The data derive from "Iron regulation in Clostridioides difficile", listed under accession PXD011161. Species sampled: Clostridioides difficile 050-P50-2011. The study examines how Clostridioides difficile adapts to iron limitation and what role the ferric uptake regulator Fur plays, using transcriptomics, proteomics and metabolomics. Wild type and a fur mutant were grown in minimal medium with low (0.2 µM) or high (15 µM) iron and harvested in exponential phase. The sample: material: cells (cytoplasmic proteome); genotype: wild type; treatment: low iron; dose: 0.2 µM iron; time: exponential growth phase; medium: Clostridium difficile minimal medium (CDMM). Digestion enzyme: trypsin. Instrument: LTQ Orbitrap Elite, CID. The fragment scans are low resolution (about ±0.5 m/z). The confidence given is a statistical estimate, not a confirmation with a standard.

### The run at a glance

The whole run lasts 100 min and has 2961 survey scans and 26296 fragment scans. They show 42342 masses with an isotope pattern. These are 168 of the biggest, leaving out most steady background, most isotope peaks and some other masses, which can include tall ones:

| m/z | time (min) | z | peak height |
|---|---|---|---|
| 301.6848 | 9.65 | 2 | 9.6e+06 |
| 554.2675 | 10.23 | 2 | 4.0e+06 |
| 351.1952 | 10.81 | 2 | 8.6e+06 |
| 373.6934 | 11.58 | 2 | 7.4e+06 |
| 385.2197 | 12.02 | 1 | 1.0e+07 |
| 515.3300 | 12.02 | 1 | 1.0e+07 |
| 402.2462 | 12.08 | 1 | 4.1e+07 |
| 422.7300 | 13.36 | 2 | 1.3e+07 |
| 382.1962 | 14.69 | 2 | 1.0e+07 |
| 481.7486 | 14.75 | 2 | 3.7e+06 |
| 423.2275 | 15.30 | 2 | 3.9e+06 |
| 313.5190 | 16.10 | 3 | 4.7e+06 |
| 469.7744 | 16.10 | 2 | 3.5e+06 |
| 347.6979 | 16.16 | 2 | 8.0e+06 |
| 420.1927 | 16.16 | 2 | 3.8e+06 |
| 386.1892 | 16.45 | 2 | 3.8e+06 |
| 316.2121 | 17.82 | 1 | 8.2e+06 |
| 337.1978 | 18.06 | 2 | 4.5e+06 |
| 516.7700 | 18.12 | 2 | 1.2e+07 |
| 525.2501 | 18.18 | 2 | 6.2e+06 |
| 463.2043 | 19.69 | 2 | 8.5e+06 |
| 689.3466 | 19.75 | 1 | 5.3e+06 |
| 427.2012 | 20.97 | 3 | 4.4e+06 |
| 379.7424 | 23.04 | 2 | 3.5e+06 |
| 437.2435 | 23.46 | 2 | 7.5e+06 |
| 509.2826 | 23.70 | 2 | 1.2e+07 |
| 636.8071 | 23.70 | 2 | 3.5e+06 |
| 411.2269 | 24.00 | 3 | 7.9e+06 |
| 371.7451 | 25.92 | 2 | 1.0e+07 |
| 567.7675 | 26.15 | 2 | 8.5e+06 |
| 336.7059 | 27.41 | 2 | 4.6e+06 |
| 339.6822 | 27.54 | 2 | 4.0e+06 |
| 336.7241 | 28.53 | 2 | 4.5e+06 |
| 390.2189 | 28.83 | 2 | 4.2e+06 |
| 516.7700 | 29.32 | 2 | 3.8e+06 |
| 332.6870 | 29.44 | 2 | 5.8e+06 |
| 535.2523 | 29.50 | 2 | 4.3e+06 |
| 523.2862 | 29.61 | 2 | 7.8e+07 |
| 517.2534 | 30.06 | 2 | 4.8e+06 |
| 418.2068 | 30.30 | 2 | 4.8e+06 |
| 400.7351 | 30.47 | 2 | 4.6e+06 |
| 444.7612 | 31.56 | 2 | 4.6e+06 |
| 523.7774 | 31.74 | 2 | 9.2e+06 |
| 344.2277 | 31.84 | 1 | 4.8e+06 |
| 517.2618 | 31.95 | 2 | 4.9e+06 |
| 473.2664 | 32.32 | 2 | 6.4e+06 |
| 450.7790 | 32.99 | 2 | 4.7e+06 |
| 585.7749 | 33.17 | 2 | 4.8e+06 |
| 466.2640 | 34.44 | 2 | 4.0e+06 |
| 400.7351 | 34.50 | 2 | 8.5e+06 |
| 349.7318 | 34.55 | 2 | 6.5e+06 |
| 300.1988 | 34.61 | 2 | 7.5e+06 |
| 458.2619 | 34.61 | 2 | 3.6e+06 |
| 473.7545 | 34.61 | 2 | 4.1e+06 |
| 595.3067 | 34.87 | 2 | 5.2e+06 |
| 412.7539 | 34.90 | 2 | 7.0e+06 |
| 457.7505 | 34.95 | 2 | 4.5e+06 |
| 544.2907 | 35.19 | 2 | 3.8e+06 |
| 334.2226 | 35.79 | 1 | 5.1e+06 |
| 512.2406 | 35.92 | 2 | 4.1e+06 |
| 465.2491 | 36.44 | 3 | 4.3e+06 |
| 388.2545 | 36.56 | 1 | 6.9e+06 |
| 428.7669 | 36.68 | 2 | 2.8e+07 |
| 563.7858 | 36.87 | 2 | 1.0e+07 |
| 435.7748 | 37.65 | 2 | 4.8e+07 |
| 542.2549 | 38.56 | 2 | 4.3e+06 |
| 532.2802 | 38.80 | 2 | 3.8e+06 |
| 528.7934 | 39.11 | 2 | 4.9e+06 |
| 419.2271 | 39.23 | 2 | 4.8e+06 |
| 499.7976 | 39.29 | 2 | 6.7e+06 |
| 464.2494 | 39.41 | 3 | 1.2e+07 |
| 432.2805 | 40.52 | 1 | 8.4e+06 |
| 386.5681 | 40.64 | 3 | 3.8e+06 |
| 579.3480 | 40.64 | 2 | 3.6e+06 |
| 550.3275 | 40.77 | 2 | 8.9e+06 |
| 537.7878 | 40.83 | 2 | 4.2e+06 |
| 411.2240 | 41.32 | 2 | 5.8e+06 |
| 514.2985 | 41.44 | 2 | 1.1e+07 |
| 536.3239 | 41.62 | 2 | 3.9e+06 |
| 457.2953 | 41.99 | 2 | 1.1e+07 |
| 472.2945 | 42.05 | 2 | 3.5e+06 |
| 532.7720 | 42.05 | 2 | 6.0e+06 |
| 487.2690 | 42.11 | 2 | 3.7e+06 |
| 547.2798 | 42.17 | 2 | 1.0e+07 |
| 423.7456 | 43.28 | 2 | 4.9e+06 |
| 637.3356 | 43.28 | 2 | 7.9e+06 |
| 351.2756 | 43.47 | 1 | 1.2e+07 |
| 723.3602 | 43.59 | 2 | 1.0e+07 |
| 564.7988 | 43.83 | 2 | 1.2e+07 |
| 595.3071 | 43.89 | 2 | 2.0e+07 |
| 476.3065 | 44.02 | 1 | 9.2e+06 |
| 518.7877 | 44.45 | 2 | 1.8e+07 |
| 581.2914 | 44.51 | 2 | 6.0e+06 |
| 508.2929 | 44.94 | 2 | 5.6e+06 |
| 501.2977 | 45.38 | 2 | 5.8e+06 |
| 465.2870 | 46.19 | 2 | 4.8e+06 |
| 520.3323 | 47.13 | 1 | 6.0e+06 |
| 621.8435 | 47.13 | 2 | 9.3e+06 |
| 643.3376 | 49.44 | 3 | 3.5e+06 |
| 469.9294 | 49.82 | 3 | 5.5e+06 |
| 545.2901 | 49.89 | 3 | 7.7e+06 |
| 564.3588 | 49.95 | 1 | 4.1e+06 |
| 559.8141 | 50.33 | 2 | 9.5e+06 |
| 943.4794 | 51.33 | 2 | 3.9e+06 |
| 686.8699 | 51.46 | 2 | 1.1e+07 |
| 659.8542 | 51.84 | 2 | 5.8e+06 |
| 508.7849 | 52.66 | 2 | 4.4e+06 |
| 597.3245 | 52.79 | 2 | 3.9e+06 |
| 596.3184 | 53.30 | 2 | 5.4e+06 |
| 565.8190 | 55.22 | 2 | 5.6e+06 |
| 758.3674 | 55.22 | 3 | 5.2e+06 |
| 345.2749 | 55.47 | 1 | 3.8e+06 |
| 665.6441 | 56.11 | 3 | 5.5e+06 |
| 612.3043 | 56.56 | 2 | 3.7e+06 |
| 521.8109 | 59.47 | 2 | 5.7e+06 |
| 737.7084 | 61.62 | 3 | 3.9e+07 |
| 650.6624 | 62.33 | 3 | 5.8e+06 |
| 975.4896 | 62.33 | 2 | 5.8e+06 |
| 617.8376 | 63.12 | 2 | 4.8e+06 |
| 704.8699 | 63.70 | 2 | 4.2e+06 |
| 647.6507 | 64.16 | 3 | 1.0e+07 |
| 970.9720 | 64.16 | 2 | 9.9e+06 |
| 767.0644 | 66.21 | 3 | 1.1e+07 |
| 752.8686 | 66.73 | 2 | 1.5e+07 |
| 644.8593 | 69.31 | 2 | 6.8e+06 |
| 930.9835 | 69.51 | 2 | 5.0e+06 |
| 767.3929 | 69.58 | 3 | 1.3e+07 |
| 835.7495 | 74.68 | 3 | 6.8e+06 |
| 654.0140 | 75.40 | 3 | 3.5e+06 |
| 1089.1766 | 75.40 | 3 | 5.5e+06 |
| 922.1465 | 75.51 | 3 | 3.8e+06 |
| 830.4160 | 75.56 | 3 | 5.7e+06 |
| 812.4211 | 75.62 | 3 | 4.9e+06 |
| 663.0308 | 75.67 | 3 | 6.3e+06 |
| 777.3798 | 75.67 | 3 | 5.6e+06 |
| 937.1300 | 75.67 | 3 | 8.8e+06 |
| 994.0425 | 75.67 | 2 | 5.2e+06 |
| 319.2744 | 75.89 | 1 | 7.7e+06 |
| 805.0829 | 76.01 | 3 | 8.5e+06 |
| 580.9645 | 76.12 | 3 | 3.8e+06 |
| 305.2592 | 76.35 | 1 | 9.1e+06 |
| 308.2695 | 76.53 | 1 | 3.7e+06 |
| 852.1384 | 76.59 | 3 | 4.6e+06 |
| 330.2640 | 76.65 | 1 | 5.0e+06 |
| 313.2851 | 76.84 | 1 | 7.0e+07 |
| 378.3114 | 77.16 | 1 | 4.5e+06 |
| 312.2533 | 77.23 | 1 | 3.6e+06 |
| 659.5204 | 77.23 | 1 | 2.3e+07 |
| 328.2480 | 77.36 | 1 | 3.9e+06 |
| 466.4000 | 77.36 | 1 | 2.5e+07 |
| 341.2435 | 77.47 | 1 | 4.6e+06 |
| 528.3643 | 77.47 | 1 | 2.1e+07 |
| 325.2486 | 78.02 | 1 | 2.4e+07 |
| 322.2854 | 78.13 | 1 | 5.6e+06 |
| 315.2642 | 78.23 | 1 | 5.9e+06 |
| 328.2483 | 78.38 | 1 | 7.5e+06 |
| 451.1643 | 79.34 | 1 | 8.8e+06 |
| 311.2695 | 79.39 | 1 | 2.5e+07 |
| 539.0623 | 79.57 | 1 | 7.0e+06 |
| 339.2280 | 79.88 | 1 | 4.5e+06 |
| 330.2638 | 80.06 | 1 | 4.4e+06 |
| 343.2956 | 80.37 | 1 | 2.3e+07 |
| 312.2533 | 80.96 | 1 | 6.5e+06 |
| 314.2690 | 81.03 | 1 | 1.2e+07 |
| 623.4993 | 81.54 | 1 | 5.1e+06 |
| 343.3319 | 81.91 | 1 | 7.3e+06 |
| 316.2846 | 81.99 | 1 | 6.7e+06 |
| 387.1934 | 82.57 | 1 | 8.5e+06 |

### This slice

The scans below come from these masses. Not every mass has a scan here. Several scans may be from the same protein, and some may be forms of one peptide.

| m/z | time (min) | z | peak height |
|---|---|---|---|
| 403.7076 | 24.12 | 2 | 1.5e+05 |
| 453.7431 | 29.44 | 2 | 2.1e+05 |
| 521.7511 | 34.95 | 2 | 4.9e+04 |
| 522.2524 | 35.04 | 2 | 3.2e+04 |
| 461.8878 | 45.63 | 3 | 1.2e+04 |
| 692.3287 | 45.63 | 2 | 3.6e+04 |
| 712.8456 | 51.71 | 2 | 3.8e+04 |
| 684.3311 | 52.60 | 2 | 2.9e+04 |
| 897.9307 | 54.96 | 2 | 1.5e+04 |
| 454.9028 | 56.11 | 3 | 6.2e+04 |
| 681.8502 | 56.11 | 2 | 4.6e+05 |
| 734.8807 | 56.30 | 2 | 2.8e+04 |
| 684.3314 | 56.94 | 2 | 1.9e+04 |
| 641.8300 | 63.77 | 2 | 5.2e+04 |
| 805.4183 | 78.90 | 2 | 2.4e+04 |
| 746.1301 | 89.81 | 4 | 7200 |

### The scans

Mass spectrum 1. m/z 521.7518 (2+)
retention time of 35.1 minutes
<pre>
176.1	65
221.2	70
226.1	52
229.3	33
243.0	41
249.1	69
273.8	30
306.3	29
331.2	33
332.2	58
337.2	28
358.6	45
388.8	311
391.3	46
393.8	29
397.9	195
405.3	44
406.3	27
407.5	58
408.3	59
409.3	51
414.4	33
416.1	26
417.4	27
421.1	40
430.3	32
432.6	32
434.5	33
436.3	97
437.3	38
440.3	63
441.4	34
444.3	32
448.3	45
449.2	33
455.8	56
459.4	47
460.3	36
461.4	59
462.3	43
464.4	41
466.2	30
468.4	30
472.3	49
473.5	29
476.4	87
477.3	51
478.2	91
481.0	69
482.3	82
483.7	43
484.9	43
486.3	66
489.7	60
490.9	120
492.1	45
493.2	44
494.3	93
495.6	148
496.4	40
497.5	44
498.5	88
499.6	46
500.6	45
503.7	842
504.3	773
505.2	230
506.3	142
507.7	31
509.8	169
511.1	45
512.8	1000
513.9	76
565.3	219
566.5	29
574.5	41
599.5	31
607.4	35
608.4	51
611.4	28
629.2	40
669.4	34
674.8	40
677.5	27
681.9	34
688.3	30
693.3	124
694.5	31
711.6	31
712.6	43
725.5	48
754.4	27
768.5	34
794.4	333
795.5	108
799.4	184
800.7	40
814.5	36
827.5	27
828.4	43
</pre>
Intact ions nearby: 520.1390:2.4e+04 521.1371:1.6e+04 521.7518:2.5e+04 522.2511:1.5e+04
Peptide call: FTTQEFNR
Est. probability: 0.99
Other possibilities: nothing close
Marked peaks: 436.3 -> y3, 565.3 -> y4, 693.3 -> y5, 794.4 -> y6, 397.9 -> y6^2, 249.1 -> b2, 478.2 -> b4, 754.4 -> b6, 388.8 -> y6-H2O^2, 332.2 -> b3-H2O, 221.2 -> a2, 512.8 -> p-H2O^2, 437.3 -> y3 isotope, 566.5 -> y4 isotope, 694.5 -> y5 isotope, 795.5 -> y6 isotope

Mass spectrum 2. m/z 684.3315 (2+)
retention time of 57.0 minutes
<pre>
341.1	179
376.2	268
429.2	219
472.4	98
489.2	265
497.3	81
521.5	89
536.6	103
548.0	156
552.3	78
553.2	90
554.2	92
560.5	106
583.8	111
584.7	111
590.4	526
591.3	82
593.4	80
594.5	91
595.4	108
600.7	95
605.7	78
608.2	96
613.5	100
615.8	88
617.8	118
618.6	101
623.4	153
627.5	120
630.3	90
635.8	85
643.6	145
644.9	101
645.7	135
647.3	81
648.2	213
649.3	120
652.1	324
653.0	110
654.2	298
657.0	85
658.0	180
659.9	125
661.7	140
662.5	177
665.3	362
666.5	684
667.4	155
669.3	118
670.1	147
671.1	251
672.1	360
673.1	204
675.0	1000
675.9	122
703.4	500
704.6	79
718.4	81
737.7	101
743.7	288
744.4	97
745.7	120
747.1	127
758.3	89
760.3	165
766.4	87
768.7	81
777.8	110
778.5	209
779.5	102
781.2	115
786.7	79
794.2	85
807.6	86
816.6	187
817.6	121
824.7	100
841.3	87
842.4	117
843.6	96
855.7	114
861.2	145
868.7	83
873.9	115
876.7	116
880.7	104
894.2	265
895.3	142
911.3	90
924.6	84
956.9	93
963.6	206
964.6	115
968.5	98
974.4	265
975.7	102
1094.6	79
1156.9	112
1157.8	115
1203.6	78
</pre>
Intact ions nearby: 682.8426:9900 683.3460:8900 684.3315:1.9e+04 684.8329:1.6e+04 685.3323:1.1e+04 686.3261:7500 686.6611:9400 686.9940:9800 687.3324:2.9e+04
Peptide call: SDAMM[Oxidation]ILTIDNK
Est. probability: 0.95
Other possibilities: nothing close
Marked peaks: 376.2 -> y3, 489.2 -> y4, 590.4 -> y5, 703.4 -> y6, 816.6 -> y7, 963.6 -> y8, 1094.6 -> y9, 552.3 -> b5, 665.3 -> b6, 778.5 -> b7, 647.3 -> b6-H2O, 760.3 -> b7-H2O, 974.4 -> b9-H2O, 1203.6 -> b11-H2O, 675.0 -> p-H2O^2, 591.3 -> y5 isotope, 704.6 -> y6 isotope, 779.5 -> b7 isotope, 817.6 -> y7 isotope, 964.6 -> y8 isotope

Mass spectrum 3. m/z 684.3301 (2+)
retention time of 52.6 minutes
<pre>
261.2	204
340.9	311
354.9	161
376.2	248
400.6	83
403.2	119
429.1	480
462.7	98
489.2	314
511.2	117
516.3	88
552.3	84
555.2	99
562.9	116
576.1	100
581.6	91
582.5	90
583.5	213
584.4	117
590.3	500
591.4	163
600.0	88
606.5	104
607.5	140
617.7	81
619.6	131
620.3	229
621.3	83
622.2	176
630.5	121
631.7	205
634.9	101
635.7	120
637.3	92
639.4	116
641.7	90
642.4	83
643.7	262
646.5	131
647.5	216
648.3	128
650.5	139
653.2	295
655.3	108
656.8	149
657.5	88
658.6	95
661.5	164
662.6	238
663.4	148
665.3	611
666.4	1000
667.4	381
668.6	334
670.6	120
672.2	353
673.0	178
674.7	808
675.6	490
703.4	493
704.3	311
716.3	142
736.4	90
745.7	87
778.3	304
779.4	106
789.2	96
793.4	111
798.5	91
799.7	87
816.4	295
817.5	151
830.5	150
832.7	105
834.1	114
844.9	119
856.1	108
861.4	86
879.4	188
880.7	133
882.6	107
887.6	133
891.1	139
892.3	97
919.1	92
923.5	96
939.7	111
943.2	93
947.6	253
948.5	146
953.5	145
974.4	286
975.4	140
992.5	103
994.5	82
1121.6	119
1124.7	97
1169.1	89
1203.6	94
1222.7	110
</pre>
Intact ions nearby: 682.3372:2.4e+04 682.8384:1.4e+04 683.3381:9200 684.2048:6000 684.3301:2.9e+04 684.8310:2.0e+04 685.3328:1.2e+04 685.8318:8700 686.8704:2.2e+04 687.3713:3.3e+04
The same precursor as scan 2, but 4 min earlier. A modification may sit on another residue here, which would move the fragments between the two sites. Recurring here: that scan's b5, b6, b7, y3, y4, y5, y6 and y7.
Peptide call: SDAM[Oxidation]MILTIDNK
Est. probability: 0.98
Other possibilities: nothing close
Marked peaks: 261.2 -> y2, 376.2 -> y3, 489.2 -> y4, 590.3 -> y5, 703.4 -> y6, 816.4 -> y7, 947.6 -> y8, 552.3 -> b5, 665.3 -> b6, 778.3 -> b7, 879.4 -> b8, 992.5 -> b9, 798.5 -> y7-H2O, 861.4 -> b8-H2O, 974.4 -> b9-H2O, 591.4 -> y5 isotope, 779.4 -> b7 isotope, 817.5 -> y7 isotope, 948.5 -> y8 isotope, 975.4 -> b9-H2O isotope

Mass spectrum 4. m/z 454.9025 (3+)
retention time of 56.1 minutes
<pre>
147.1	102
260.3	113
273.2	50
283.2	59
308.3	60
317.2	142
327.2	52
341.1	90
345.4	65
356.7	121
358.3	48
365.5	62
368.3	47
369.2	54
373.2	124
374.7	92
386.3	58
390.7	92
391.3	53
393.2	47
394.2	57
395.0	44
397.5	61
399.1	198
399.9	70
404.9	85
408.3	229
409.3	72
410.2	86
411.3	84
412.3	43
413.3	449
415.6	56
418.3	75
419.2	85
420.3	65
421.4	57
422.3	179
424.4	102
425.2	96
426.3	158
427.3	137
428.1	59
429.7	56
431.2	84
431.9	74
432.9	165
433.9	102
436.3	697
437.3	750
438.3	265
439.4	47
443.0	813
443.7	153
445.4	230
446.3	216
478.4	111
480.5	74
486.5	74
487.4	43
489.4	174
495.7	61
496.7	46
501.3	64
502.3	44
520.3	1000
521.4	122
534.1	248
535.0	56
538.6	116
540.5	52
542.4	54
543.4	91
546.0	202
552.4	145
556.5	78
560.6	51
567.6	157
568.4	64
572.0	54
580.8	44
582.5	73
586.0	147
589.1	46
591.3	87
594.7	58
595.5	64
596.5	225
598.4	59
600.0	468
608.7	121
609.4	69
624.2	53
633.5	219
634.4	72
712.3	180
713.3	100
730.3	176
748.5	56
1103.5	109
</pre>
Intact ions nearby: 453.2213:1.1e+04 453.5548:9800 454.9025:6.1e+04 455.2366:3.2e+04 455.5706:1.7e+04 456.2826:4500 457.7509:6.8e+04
Peptide call: GNTLDNDIM[Oxidation]LIK
Est. probability: 0.99
Other possibilities: nothing close
Marked peaks: 147.1 -> y1, 260.3 -> y2, 373.2 -> y3, 520.3 -> y4, 633.5 -> y5, 748.5 -> y6, 374.7 -> y6^2, 431.9 -> y7^2, 489.4 -> y8^2, 546.0 -> y9^2, 596.5 -> y10^2, 273.2 -> b3, 386.3 -> b4, 501.3 -> b5, 730.3 -> b7, 422.3 -> b8^2, 1103.5 -> b10, 552.4 -> b10^2, 608.7 -> b11^2, 368.3 -> b4-H2O, 369.2 -> b4-NH3, 712.3 -> b7-H2O, 356.7 -> b7-H2O^2, 413.3 -> b8-H2O^2, 543.4 -> b10-H2O^2, 600.0 -> b11-H2O^2, 521.4 -> y4 isotope, 634.4 -> y5 isotope, 713.3 -> b7-H2O isotope

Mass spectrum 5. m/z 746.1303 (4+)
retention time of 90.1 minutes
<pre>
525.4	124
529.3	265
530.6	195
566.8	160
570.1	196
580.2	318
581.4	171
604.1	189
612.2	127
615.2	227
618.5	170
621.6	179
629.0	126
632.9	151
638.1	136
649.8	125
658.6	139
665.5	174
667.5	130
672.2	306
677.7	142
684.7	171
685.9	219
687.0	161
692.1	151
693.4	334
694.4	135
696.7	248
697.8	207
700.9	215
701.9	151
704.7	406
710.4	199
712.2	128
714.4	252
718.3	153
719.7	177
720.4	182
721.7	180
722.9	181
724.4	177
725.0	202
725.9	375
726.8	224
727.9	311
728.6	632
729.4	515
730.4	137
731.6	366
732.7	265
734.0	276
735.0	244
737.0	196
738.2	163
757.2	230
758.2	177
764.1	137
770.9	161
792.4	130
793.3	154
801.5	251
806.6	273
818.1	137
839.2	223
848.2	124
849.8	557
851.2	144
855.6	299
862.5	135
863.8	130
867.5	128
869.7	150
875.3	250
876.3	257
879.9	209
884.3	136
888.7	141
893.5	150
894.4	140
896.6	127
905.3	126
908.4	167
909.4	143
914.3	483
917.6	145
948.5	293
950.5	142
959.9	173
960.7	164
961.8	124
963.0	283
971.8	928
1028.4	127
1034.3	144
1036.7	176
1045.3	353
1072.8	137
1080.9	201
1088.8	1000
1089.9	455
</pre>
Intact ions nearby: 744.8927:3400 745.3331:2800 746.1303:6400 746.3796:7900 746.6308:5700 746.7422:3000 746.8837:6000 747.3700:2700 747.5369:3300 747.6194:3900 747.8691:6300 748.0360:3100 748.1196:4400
Peptide call: RNDGSYISFDENAAVIIKDDKTPVGTR
Est. probability: 0.99
Other possibilities: nothing close
Marked peaks: 529.3 -> y5, 672.2 -> y12^2, 721.7 -> y13^2, 757.2 -> y14^2, 849.8 -> y16^2, 914.3 -> y17^2, 971.8 -> y18^2, 1045.3 -> y19^2, 1088.8 -> y20^2, 693.4 -> b6, 806.6 -> b7, 893.5 -> b8, 694.4 -> b6 isotope

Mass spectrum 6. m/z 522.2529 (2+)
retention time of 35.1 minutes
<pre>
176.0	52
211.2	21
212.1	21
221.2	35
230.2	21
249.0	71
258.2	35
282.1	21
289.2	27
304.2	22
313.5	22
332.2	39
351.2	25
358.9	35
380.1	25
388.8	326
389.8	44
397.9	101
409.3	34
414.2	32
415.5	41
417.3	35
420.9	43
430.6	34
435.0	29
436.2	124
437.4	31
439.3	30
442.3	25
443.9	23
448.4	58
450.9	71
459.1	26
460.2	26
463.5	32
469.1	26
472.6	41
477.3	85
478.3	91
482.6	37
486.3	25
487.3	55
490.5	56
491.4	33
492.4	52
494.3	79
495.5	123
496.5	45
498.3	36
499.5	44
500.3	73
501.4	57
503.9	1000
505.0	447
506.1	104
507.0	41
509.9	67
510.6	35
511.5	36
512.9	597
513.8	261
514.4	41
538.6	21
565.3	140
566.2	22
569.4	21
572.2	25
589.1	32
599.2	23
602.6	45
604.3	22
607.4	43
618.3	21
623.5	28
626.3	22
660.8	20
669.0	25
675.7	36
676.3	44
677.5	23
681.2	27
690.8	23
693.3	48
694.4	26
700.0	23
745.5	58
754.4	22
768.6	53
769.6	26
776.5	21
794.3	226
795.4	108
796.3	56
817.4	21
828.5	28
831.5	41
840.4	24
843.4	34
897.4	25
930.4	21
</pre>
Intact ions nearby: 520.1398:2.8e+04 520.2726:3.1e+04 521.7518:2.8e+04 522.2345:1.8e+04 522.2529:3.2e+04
Peptide call: FTTQEFNR picked at isotope +1
Est. probability: 0.99
Other possibilities: nothing close
Marked peaks: 289.2 -> y2, 436.2 -> y3, 565.3 -> y4, 693.3 -> y5, 794.3 -> y6, 397.9 -> y6^2, 249.0 -> b2, 478.3 -> b4, 754.4 -> b6, 676.3 -> y5-NH3, 388.8 -> y6-H2O^2, 332.2 -> b3-H2O, 221.2 -> a2, 512.9 -> p-H2O^2, 566.2 -> y4 isotope, 677.5 -> y5-NH3 isotope, 694.4 -> y5 isotope, 795.4 -> y6 isotope

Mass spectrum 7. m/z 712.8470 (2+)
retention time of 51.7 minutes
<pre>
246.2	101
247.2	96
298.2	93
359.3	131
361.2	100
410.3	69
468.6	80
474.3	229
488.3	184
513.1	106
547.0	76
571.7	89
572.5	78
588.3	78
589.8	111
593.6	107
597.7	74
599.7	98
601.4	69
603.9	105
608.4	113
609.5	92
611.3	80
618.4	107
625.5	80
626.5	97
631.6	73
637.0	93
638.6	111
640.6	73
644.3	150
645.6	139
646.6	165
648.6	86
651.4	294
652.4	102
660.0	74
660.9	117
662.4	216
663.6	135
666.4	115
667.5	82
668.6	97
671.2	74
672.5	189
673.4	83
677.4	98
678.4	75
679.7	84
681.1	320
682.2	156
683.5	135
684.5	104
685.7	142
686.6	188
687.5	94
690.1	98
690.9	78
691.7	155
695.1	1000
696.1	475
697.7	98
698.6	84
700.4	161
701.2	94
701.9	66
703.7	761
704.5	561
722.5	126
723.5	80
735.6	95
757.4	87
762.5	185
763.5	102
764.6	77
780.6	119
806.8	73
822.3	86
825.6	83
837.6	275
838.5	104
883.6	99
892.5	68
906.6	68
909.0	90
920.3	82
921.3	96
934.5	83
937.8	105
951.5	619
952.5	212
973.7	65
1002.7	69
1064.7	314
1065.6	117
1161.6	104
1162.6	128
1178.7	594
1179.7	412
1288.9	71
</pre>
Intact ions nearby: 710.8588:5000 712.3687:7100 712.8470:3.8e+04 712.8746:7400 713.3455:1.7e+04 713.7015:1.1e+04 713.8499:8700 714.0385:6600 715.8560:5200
Peptide call: M[Oxidation]VNLNDAYEIAR
Est. probability: 0.99
Other possibilities: nothing close
Marked peaks: 246.2 -> y2, 359.3 -> y3, 488.3 -> y4, 651.4 -> y5, 722.5 -> y6, 837.6 -> y7, 951.5 -> y8, 1064.7 -> y9, 1178.7 -> y10, 247.2 -> b2, 361.2 -> b3, 474.3 -> b4, 588.3 -> b5, 410.3 -> y7-H2O^2, 934.5 -> y8-NH3, 757.4 -> b7-NH3, 1162.6 -> b10-NH3, 1161.6 -> b10-H2O or y10-NH3, 703.7 -> p-H2O^2, 652.4 -> y5 isotope, 838.5 -> y7 isotope, 952.5 -> y8 isotope, 1065.6 -> y9 isotope

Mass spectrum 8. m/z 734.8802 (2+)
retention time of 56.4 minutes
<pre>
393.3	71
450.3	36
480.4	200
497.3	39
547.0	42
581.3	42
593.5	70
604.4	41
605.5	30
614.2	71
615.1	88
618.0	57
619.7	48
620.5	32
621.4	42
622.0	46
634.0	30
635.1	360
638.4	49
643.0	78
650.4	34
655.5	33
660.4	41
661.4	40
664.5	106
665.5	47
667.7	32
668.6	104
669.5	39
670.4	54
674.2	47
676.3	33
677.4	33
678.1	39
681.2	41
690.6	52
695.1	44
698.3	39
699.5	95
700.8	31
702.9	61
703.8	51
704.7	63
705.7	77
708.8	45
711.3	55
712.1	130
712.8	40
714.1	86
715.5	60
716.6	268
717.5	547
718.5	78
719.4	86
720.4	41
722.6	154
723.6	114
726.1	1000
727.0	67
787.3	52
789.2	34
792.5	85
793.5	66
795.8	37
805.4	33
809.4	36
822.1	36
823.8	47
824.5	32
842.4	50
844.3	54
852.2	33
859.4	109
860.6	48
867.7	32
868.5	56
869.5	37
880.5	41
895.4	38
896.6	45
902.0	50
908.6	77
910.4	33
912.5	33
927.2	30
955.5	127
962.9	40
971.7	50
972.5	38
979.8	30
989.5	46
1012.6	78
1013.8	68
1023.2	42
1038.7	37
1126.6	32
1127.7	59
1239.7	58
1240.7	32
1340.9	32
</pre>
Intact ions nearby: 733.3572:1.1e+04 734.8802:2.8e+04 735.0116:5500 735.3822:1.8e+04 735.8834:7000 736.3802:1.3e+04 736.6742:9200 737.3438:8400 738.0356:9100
Peptide call: QTLNGYQALSFAR
Est. probability: 0.99
Other possibilities: nothing close
Marked peaks: 393.3 -> y3, 480.4 -> y4, 593.5 -> y5, 664.5 -> y6, 792.5 -> y7, 955.5 -> y8, 1012.6 -> y9, 1126.6 -> y10, 1239.7 -> y11, 1340.9 -> y12, 805.4 -> b7, 497.3 -> b5-NH3, 660.4 -> b6-NH3, 859.4 -> b8-NH3, 971.7 -> b9-H2O, 726.1 -> p-H2O^2, 665.5 -> y6 isotope, 860.6 -> b8-NH3 isotope, 1240.7 -> y11 isotope

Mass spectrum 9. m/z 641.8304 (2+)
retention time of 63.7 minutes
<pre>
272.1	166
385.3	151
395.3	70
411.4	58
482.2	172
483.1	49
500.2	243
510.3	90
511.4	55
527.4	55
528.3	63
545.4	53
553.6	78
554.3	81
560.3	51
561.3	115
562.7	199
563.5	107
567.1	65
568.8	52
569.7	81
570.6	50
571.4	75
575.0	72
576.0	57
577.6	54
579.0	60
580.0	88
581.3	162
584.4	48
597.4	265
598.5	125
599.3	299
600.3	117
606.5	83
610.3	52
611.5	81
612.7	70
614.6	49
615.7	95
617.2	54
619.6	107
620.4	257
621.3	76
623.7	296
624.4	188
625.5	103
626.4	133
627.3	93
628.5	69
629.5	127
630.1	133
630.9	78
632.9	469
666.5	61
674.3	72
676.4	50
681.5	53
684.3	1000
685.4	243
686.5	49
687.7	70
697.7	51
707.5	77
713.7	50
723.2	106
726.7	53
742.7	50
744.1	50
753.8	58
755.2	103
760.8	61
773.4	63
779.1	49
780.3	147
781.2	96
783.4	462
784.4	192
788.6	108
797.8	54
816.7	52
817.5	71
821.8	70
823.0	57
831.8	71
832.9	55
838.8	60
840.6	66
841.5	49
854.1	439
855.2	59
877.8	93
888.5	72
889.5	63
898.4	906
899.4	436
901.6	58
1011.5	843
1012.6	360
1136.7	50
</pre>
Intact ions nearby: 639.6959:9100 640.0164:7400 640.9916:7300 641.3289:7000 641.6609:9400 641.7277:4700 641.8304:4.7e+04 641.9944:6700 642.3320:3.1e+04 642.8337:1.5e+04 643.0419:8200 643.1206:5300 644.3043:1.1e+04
Peptide call: TGILDVSSDFTK
Est. probability: 0.99
Other possibilities: nothing close
Marked peaks: 395.3 -> y3, 510.3 -> y4, 597.4 -> y5, 684.3 -> y6, 783.4 -> y7, 898.4 -> y8, 1011.5 -> y9, 272.1 -> b3, 385.3 -> b4, 500.2 -> b5, 599.3 -> b6, 773.4 -> b8, 888.5 -> b9, 1136.7 -> b11, 482.2 -> b5-H2O, 581.3 -> b6-H2O, 632.9 -> p-H2O^2, 483.1 -> b5-H2O isotope, 598.5 -> y5 isotope, 600.3 -> b6 isotope, 685.4 -> y6 isotope, 784.4 -> y7 isotope, 899.4 -> y8 isotope, 1012.6 -> y9 isotope

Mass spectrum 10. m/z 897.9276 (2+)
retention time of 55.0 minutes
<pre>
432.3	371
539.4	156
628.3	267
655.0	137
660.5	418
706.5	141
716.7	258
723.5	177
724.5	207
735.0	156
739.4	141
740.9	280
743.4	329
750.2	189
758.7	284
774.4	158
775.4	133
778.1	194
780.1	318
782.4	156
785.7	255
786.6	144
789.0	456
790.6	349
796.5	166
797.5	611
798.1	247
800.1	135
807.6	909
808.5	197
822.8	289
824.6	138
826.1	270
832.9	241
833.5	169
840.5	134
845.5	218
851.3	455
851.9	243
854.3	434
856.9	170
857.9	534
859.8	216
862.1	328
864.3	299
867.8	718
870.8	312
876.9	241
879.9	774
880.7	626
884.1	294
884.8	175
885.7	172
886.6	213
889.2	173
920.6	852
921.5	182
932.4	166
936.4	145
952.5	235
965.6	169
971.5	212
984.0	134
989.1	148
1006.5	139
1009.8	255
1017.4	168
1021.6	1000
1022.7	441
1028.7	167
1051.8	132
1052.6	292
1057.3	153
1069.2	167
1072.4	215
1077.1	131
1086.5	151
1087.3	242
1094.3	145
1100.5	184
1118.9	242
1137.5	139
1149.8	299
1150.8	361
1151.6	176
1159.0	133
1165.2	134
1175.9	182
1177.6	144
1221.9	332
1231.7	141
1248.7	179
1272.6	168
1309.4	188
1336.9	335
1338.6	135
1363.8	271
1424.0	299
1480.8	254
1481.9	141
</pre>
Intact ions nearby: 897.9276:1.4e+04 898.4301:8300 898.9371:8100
Peptide call: SNLGSDAETLM[Oxidation]LDSVAR
Est. probability: 0.99
Other possibilities: nothing close
Marked peaks: 432.3 -> y4, 660.5 -> y6, 807.6 -> y7, 920.6 -> y8, 1021.6 -> y9, 1150.8 -> y10, 1221.9 -> y11, 1336.9 -> y12, 1424.0 -> y13, 1480.8 -> y14, 797.5 -> y15^2, 774.4 -> b8, 1248.7 -> b12, 1363.8 -> b13, 628.3 -> b7-NH3, 971.5 -> b10-NH3, 1231.7 -> b12-NH3, 889.2 -> p-H2O^2, 808.5 -> y7 isotope, 921.5 -> y8 isotope, 1022.7 -> y9 isotope, 1481.9 -> y14 isotope

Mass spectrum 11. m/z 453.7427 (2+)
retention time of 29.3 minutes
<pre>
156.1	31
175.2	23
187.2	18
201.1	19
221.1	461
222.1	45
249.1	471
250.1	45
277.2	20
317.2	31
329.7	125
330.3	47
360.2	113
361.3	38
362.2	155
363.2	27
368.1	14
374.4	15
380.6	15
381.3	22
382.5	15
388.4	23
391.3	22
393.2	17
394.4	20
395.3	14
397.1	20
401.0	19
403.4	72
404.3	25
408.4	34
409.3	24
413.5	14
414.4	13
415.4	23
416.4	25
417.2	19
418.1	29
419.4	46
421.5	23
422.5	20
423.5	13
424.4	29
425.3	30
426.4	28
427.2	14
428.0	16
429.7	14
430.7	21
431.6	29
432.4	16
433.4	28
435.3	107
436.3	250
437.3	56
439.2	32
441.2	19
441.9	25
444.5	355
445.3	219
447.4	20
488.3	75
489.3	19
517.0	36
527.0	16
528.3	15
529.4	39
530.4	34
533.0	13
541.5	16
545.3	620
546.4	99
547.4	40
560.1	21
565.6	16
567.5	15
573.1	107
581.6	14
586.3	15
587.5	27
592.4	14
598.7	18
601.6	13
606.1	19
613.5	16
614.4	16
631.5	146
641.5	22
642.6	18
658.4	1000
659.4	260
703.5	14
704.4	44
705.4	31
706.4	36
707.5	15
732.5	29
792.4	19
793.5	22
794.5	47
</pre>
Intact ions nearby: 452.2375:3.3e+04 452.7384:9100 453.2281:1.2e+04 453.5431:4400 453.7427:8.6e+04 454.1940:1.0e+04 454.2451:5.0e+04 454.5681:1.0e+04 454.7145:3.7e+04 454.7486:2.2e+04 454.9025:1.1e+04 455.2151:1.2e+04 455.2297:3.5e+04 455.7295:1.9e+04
Peptide call: TFLGQGQR
Est. probability: 0.99
Other possibilities: nothing close
Marked peaks: 175.2 -> y1, 360.2 -> y3, 488.3 -> y4, 545.3 -> y5, 658.4 -> y6, 329.7 -> y6^2, 249.1 -> b2, 362.2 -> b3, 419.4 -> b4, 732.5 -> b7, 529.4 -> b5-H2O, 221.1 -> a2, 391.3 -> a4, 704.4 -> a7, 444.5 -> p-H2O^2, 361.3 -> y3 isotope, 363.2 -> b3 isotope, 489.3 -> y4 isotope, 546.4 -> y5 isotope, 659.4 -> y6 isotope

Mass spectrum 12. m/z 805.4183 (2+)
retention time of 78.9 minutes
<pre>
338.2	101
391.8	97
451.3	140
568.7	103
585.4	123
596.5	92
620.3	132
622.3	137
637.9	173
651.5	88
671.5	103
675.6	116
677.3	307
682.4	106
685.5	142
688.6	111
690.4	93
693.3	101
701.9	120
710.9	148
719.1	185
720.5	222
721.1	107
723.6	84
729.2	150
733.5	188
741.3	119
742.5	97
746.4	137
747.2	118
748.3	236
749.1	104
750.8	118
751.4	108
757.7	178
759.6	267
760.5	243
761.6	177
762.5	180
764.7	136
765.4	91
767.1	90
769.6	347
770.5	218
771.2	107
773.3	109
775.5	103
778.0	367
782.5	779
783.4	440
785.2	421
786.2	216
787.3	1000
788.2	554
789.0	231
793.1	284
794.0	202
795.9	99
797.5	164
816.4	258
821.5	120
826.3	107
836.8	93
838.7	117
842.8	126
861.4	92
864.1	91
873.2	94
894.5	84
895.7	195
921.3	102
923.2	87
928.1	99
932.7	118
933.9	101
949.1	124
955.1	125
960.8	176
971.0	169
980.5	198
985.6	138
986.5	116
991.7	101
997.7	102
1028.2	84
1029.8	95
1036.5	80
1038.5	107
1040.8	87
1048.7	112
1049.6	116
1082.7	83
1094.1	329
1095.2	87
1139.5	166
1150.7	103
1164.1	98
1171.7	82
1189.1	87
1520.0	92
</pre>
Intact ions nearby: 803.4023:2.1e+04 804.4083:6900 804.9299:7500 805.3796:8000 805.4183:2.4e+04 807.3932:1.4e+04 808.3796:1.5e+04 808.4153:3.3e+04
Peptide call: unidentified

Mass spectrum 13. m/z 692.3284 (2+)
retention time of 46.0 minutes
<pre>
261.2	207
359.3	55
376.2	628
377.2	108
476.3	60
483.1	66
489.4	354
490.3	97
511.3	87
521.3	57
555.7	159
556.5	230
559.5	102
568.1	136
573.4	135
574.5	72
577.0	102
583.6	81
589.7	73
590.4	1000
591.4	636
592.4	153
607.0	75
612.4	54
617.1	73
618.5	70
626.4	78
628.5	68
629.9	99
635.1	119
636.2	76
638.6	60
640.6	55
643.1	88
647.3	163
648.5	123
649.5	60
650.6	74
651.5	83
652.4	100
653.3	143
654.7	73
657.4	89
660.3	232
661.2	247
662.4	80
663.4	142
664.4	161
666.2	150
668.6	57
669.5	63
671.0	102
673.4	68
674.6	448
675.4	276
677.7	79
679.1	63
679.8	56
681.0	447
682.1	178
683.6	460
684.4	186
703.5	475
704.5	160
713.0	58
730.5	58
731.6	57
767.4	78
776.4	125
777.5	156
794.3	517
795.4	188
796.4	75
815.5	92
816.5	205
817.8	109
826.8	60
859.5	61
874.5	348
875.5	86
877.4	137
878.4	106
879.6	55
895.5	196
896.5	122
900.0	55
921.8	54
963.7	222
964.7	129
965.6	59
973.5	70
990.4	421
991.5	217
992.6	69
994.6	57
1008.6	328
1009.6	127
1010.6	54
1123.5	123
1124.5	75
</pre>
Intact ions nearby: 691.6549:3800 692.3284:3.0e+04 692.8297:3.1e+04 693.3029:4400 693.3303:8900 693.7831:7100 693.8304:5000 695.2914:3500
Relative to scan 2, the neutral mass is about 15.99 Da heavier. Shared peaks include that scan's y3, y4, y5, y6, y7 and y8. Moved by the same mass: scan 2's b5 to 568.1, b7 to 794.3.
Peptide call: SDAM[Oxidation]M[Oxidation]ILTIDNK
Est. probability: 0.99
Other possibilities: nothing close
Marked peaks: 261.2 -> y2, 376.2 -> y3, 489.4 -> y4, 590.4 -> y5, 703.5 -> y6, 816.5 -> y7, 963.7 -> y8, 568.1 -> b5, 794.3 -> b7, 895.5 -> b8, 1008.6 -> b9, 1123.5 -> b10, 359.3 -> y3-NH3, 573.4 -> y5-NH3, 663.4 -> b6-H2O, 776.4 -> b7-H2O, 877.4 -> b8-H2O, 990.4 -> b9-H2O, 653.3 -> a6, 683.6 -> p-H2O^2, 377.2 -> y3 isotope, 490.3 -> y4 isotope, 704.5 -> y6 isotope, 795.4 -> b7 isotope, 896.5 -> b8 isotope, 964.7 -> y8 isotope, 991.5 -> b9-H2O isotope, 1009.6 -> b9 isotope, 1124.5 -> b10 isotope

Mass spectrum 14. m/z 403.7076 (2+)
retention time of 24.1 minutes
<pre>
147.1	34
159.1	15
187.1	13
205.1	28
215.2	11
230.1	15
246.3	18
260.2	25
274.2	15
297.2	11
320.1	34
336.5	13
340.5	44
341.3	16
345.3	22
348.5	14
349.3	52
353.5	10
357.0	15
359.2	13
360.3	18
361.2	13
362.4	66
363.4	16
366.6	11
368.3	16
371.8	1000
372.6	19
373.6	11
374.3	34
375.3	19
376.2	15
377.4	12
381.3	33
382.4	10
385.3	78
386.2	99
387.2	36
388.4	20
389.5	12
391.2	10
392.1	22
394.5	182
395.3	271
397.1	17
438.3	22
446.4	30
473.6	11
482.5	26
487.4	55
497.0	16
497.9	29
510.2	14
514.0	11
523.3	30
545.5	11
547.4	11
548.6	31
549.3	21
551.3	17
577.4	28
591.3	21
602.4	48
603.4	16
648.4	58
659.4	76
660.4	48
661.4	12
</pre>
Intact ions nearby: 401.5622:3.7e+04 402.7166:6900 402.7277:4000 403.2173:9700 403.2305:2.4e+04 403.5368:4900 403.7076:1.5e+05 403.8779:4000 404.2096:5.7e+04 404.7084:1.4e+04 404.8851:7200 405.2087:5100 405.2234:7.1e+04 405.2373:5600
Peptide call: M[Oxidation]GDLNIK
Est. probability: 0.99
Other possibilities: nothing close
Marked peaks: 147.1 -> y1, 260.2 -> y2, 374.3 -> y3, 487.4 -> y4, 602.4 -> y5, 659.4 -> y6, 205.1 -> b2, 320.1 -> b3, 660.4 -> b6, 394.5 -> p-H2O^2, 603.4 -> y5 isotope, 661.4 -> b6 isotope

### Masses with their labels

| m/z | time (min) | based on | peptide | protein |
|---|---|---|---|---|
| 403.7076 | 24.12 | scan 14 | M[Oxidation]GDLNIK | LCP family protein (A0A9Q7SVT2) |
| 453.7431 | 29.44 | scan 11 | TFLGQGQR | Iron ABC transporter permease (A0A9P3YS26) |
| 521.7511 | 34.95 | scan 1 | FTTQEFNR | Iron ABC transporter permease (A0A9P3YS26) |
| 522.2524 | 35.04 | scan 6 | FTTQEFNR picked at isotope +1 | Iron ABC transporter permease (A0A9P3YS26) |
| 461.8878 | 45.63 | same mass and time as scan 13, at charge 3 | SDAM[Oxidation]M[Oxidation]ILTIDNK | LCP family protein (A0A9Q7SVT2) |
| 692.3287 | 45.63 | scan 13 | SDAM[Oxidation]M[Oxidation]ILTIDNK | LCP family protein (A0A9Q7SVT2) |
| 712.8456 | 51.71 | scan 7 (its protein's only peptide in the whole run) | M[Oxidation]VNLNDAYEIAR | dapH (rests on one peptide) |
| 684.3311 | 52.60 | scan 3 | SDAM[Oxidation]MILTIDNK | LCP family protein (A0A9Q7SVT2) |
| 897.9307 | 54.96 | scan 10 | SNLGSDAETLM[Oxidation]LDSVAR | Spore germination protein-like protein (A0AB74R788) |
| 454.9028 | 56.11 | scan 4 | GNTLDNDIM[Oxidation]LIK | Trypsin (P00761) of Sus scrofa, a contaminant |
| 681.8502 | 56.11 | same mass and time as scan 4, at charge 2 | GNTLDNDIM[Oxidation]LIK | Trypsin (P00761) of Sus scrofa, a contaminant |
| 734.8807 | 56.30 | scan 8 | QTLNGYQALSFAR | LCP family protein (A0A9Q7SVT2) |
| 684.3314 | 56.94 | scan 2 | SDAMM[Oxidation]ILTIDNK | LCP family protein (A0A9Q7SVT2) |
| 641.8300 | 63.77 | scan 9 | TGILDVSSDFTK | Spore germination protein-like protein (A0AB74R788) |
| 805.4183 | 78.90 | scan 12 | not assigned | - |
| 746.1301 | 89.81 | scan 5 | RNDGSYISFDENAAVIIKDDKTPVGTR | rplN |

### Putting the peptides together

- Scans 1, 6 and 11: 2 peptides of Iron ABC transporter permease (KRQ00_002377, A0A9P3YS26). These scans cover residues 45-52 and 181-188 of its 340 residues.
- Scans 2, 3, 8, 13 and 14: 3 peptides of LCP family protein (ywtF_1, A0A9Q7SVT2). These scans cover residues 73-84, 194-206 and 269-275 of its 321 residues.
- Scans 9 and 10: 2 peptides of Spore germination protein-like protein (SAMEA1402366_03236, A0AB74R788). These scans cover residues 129-157 of its 191 residues.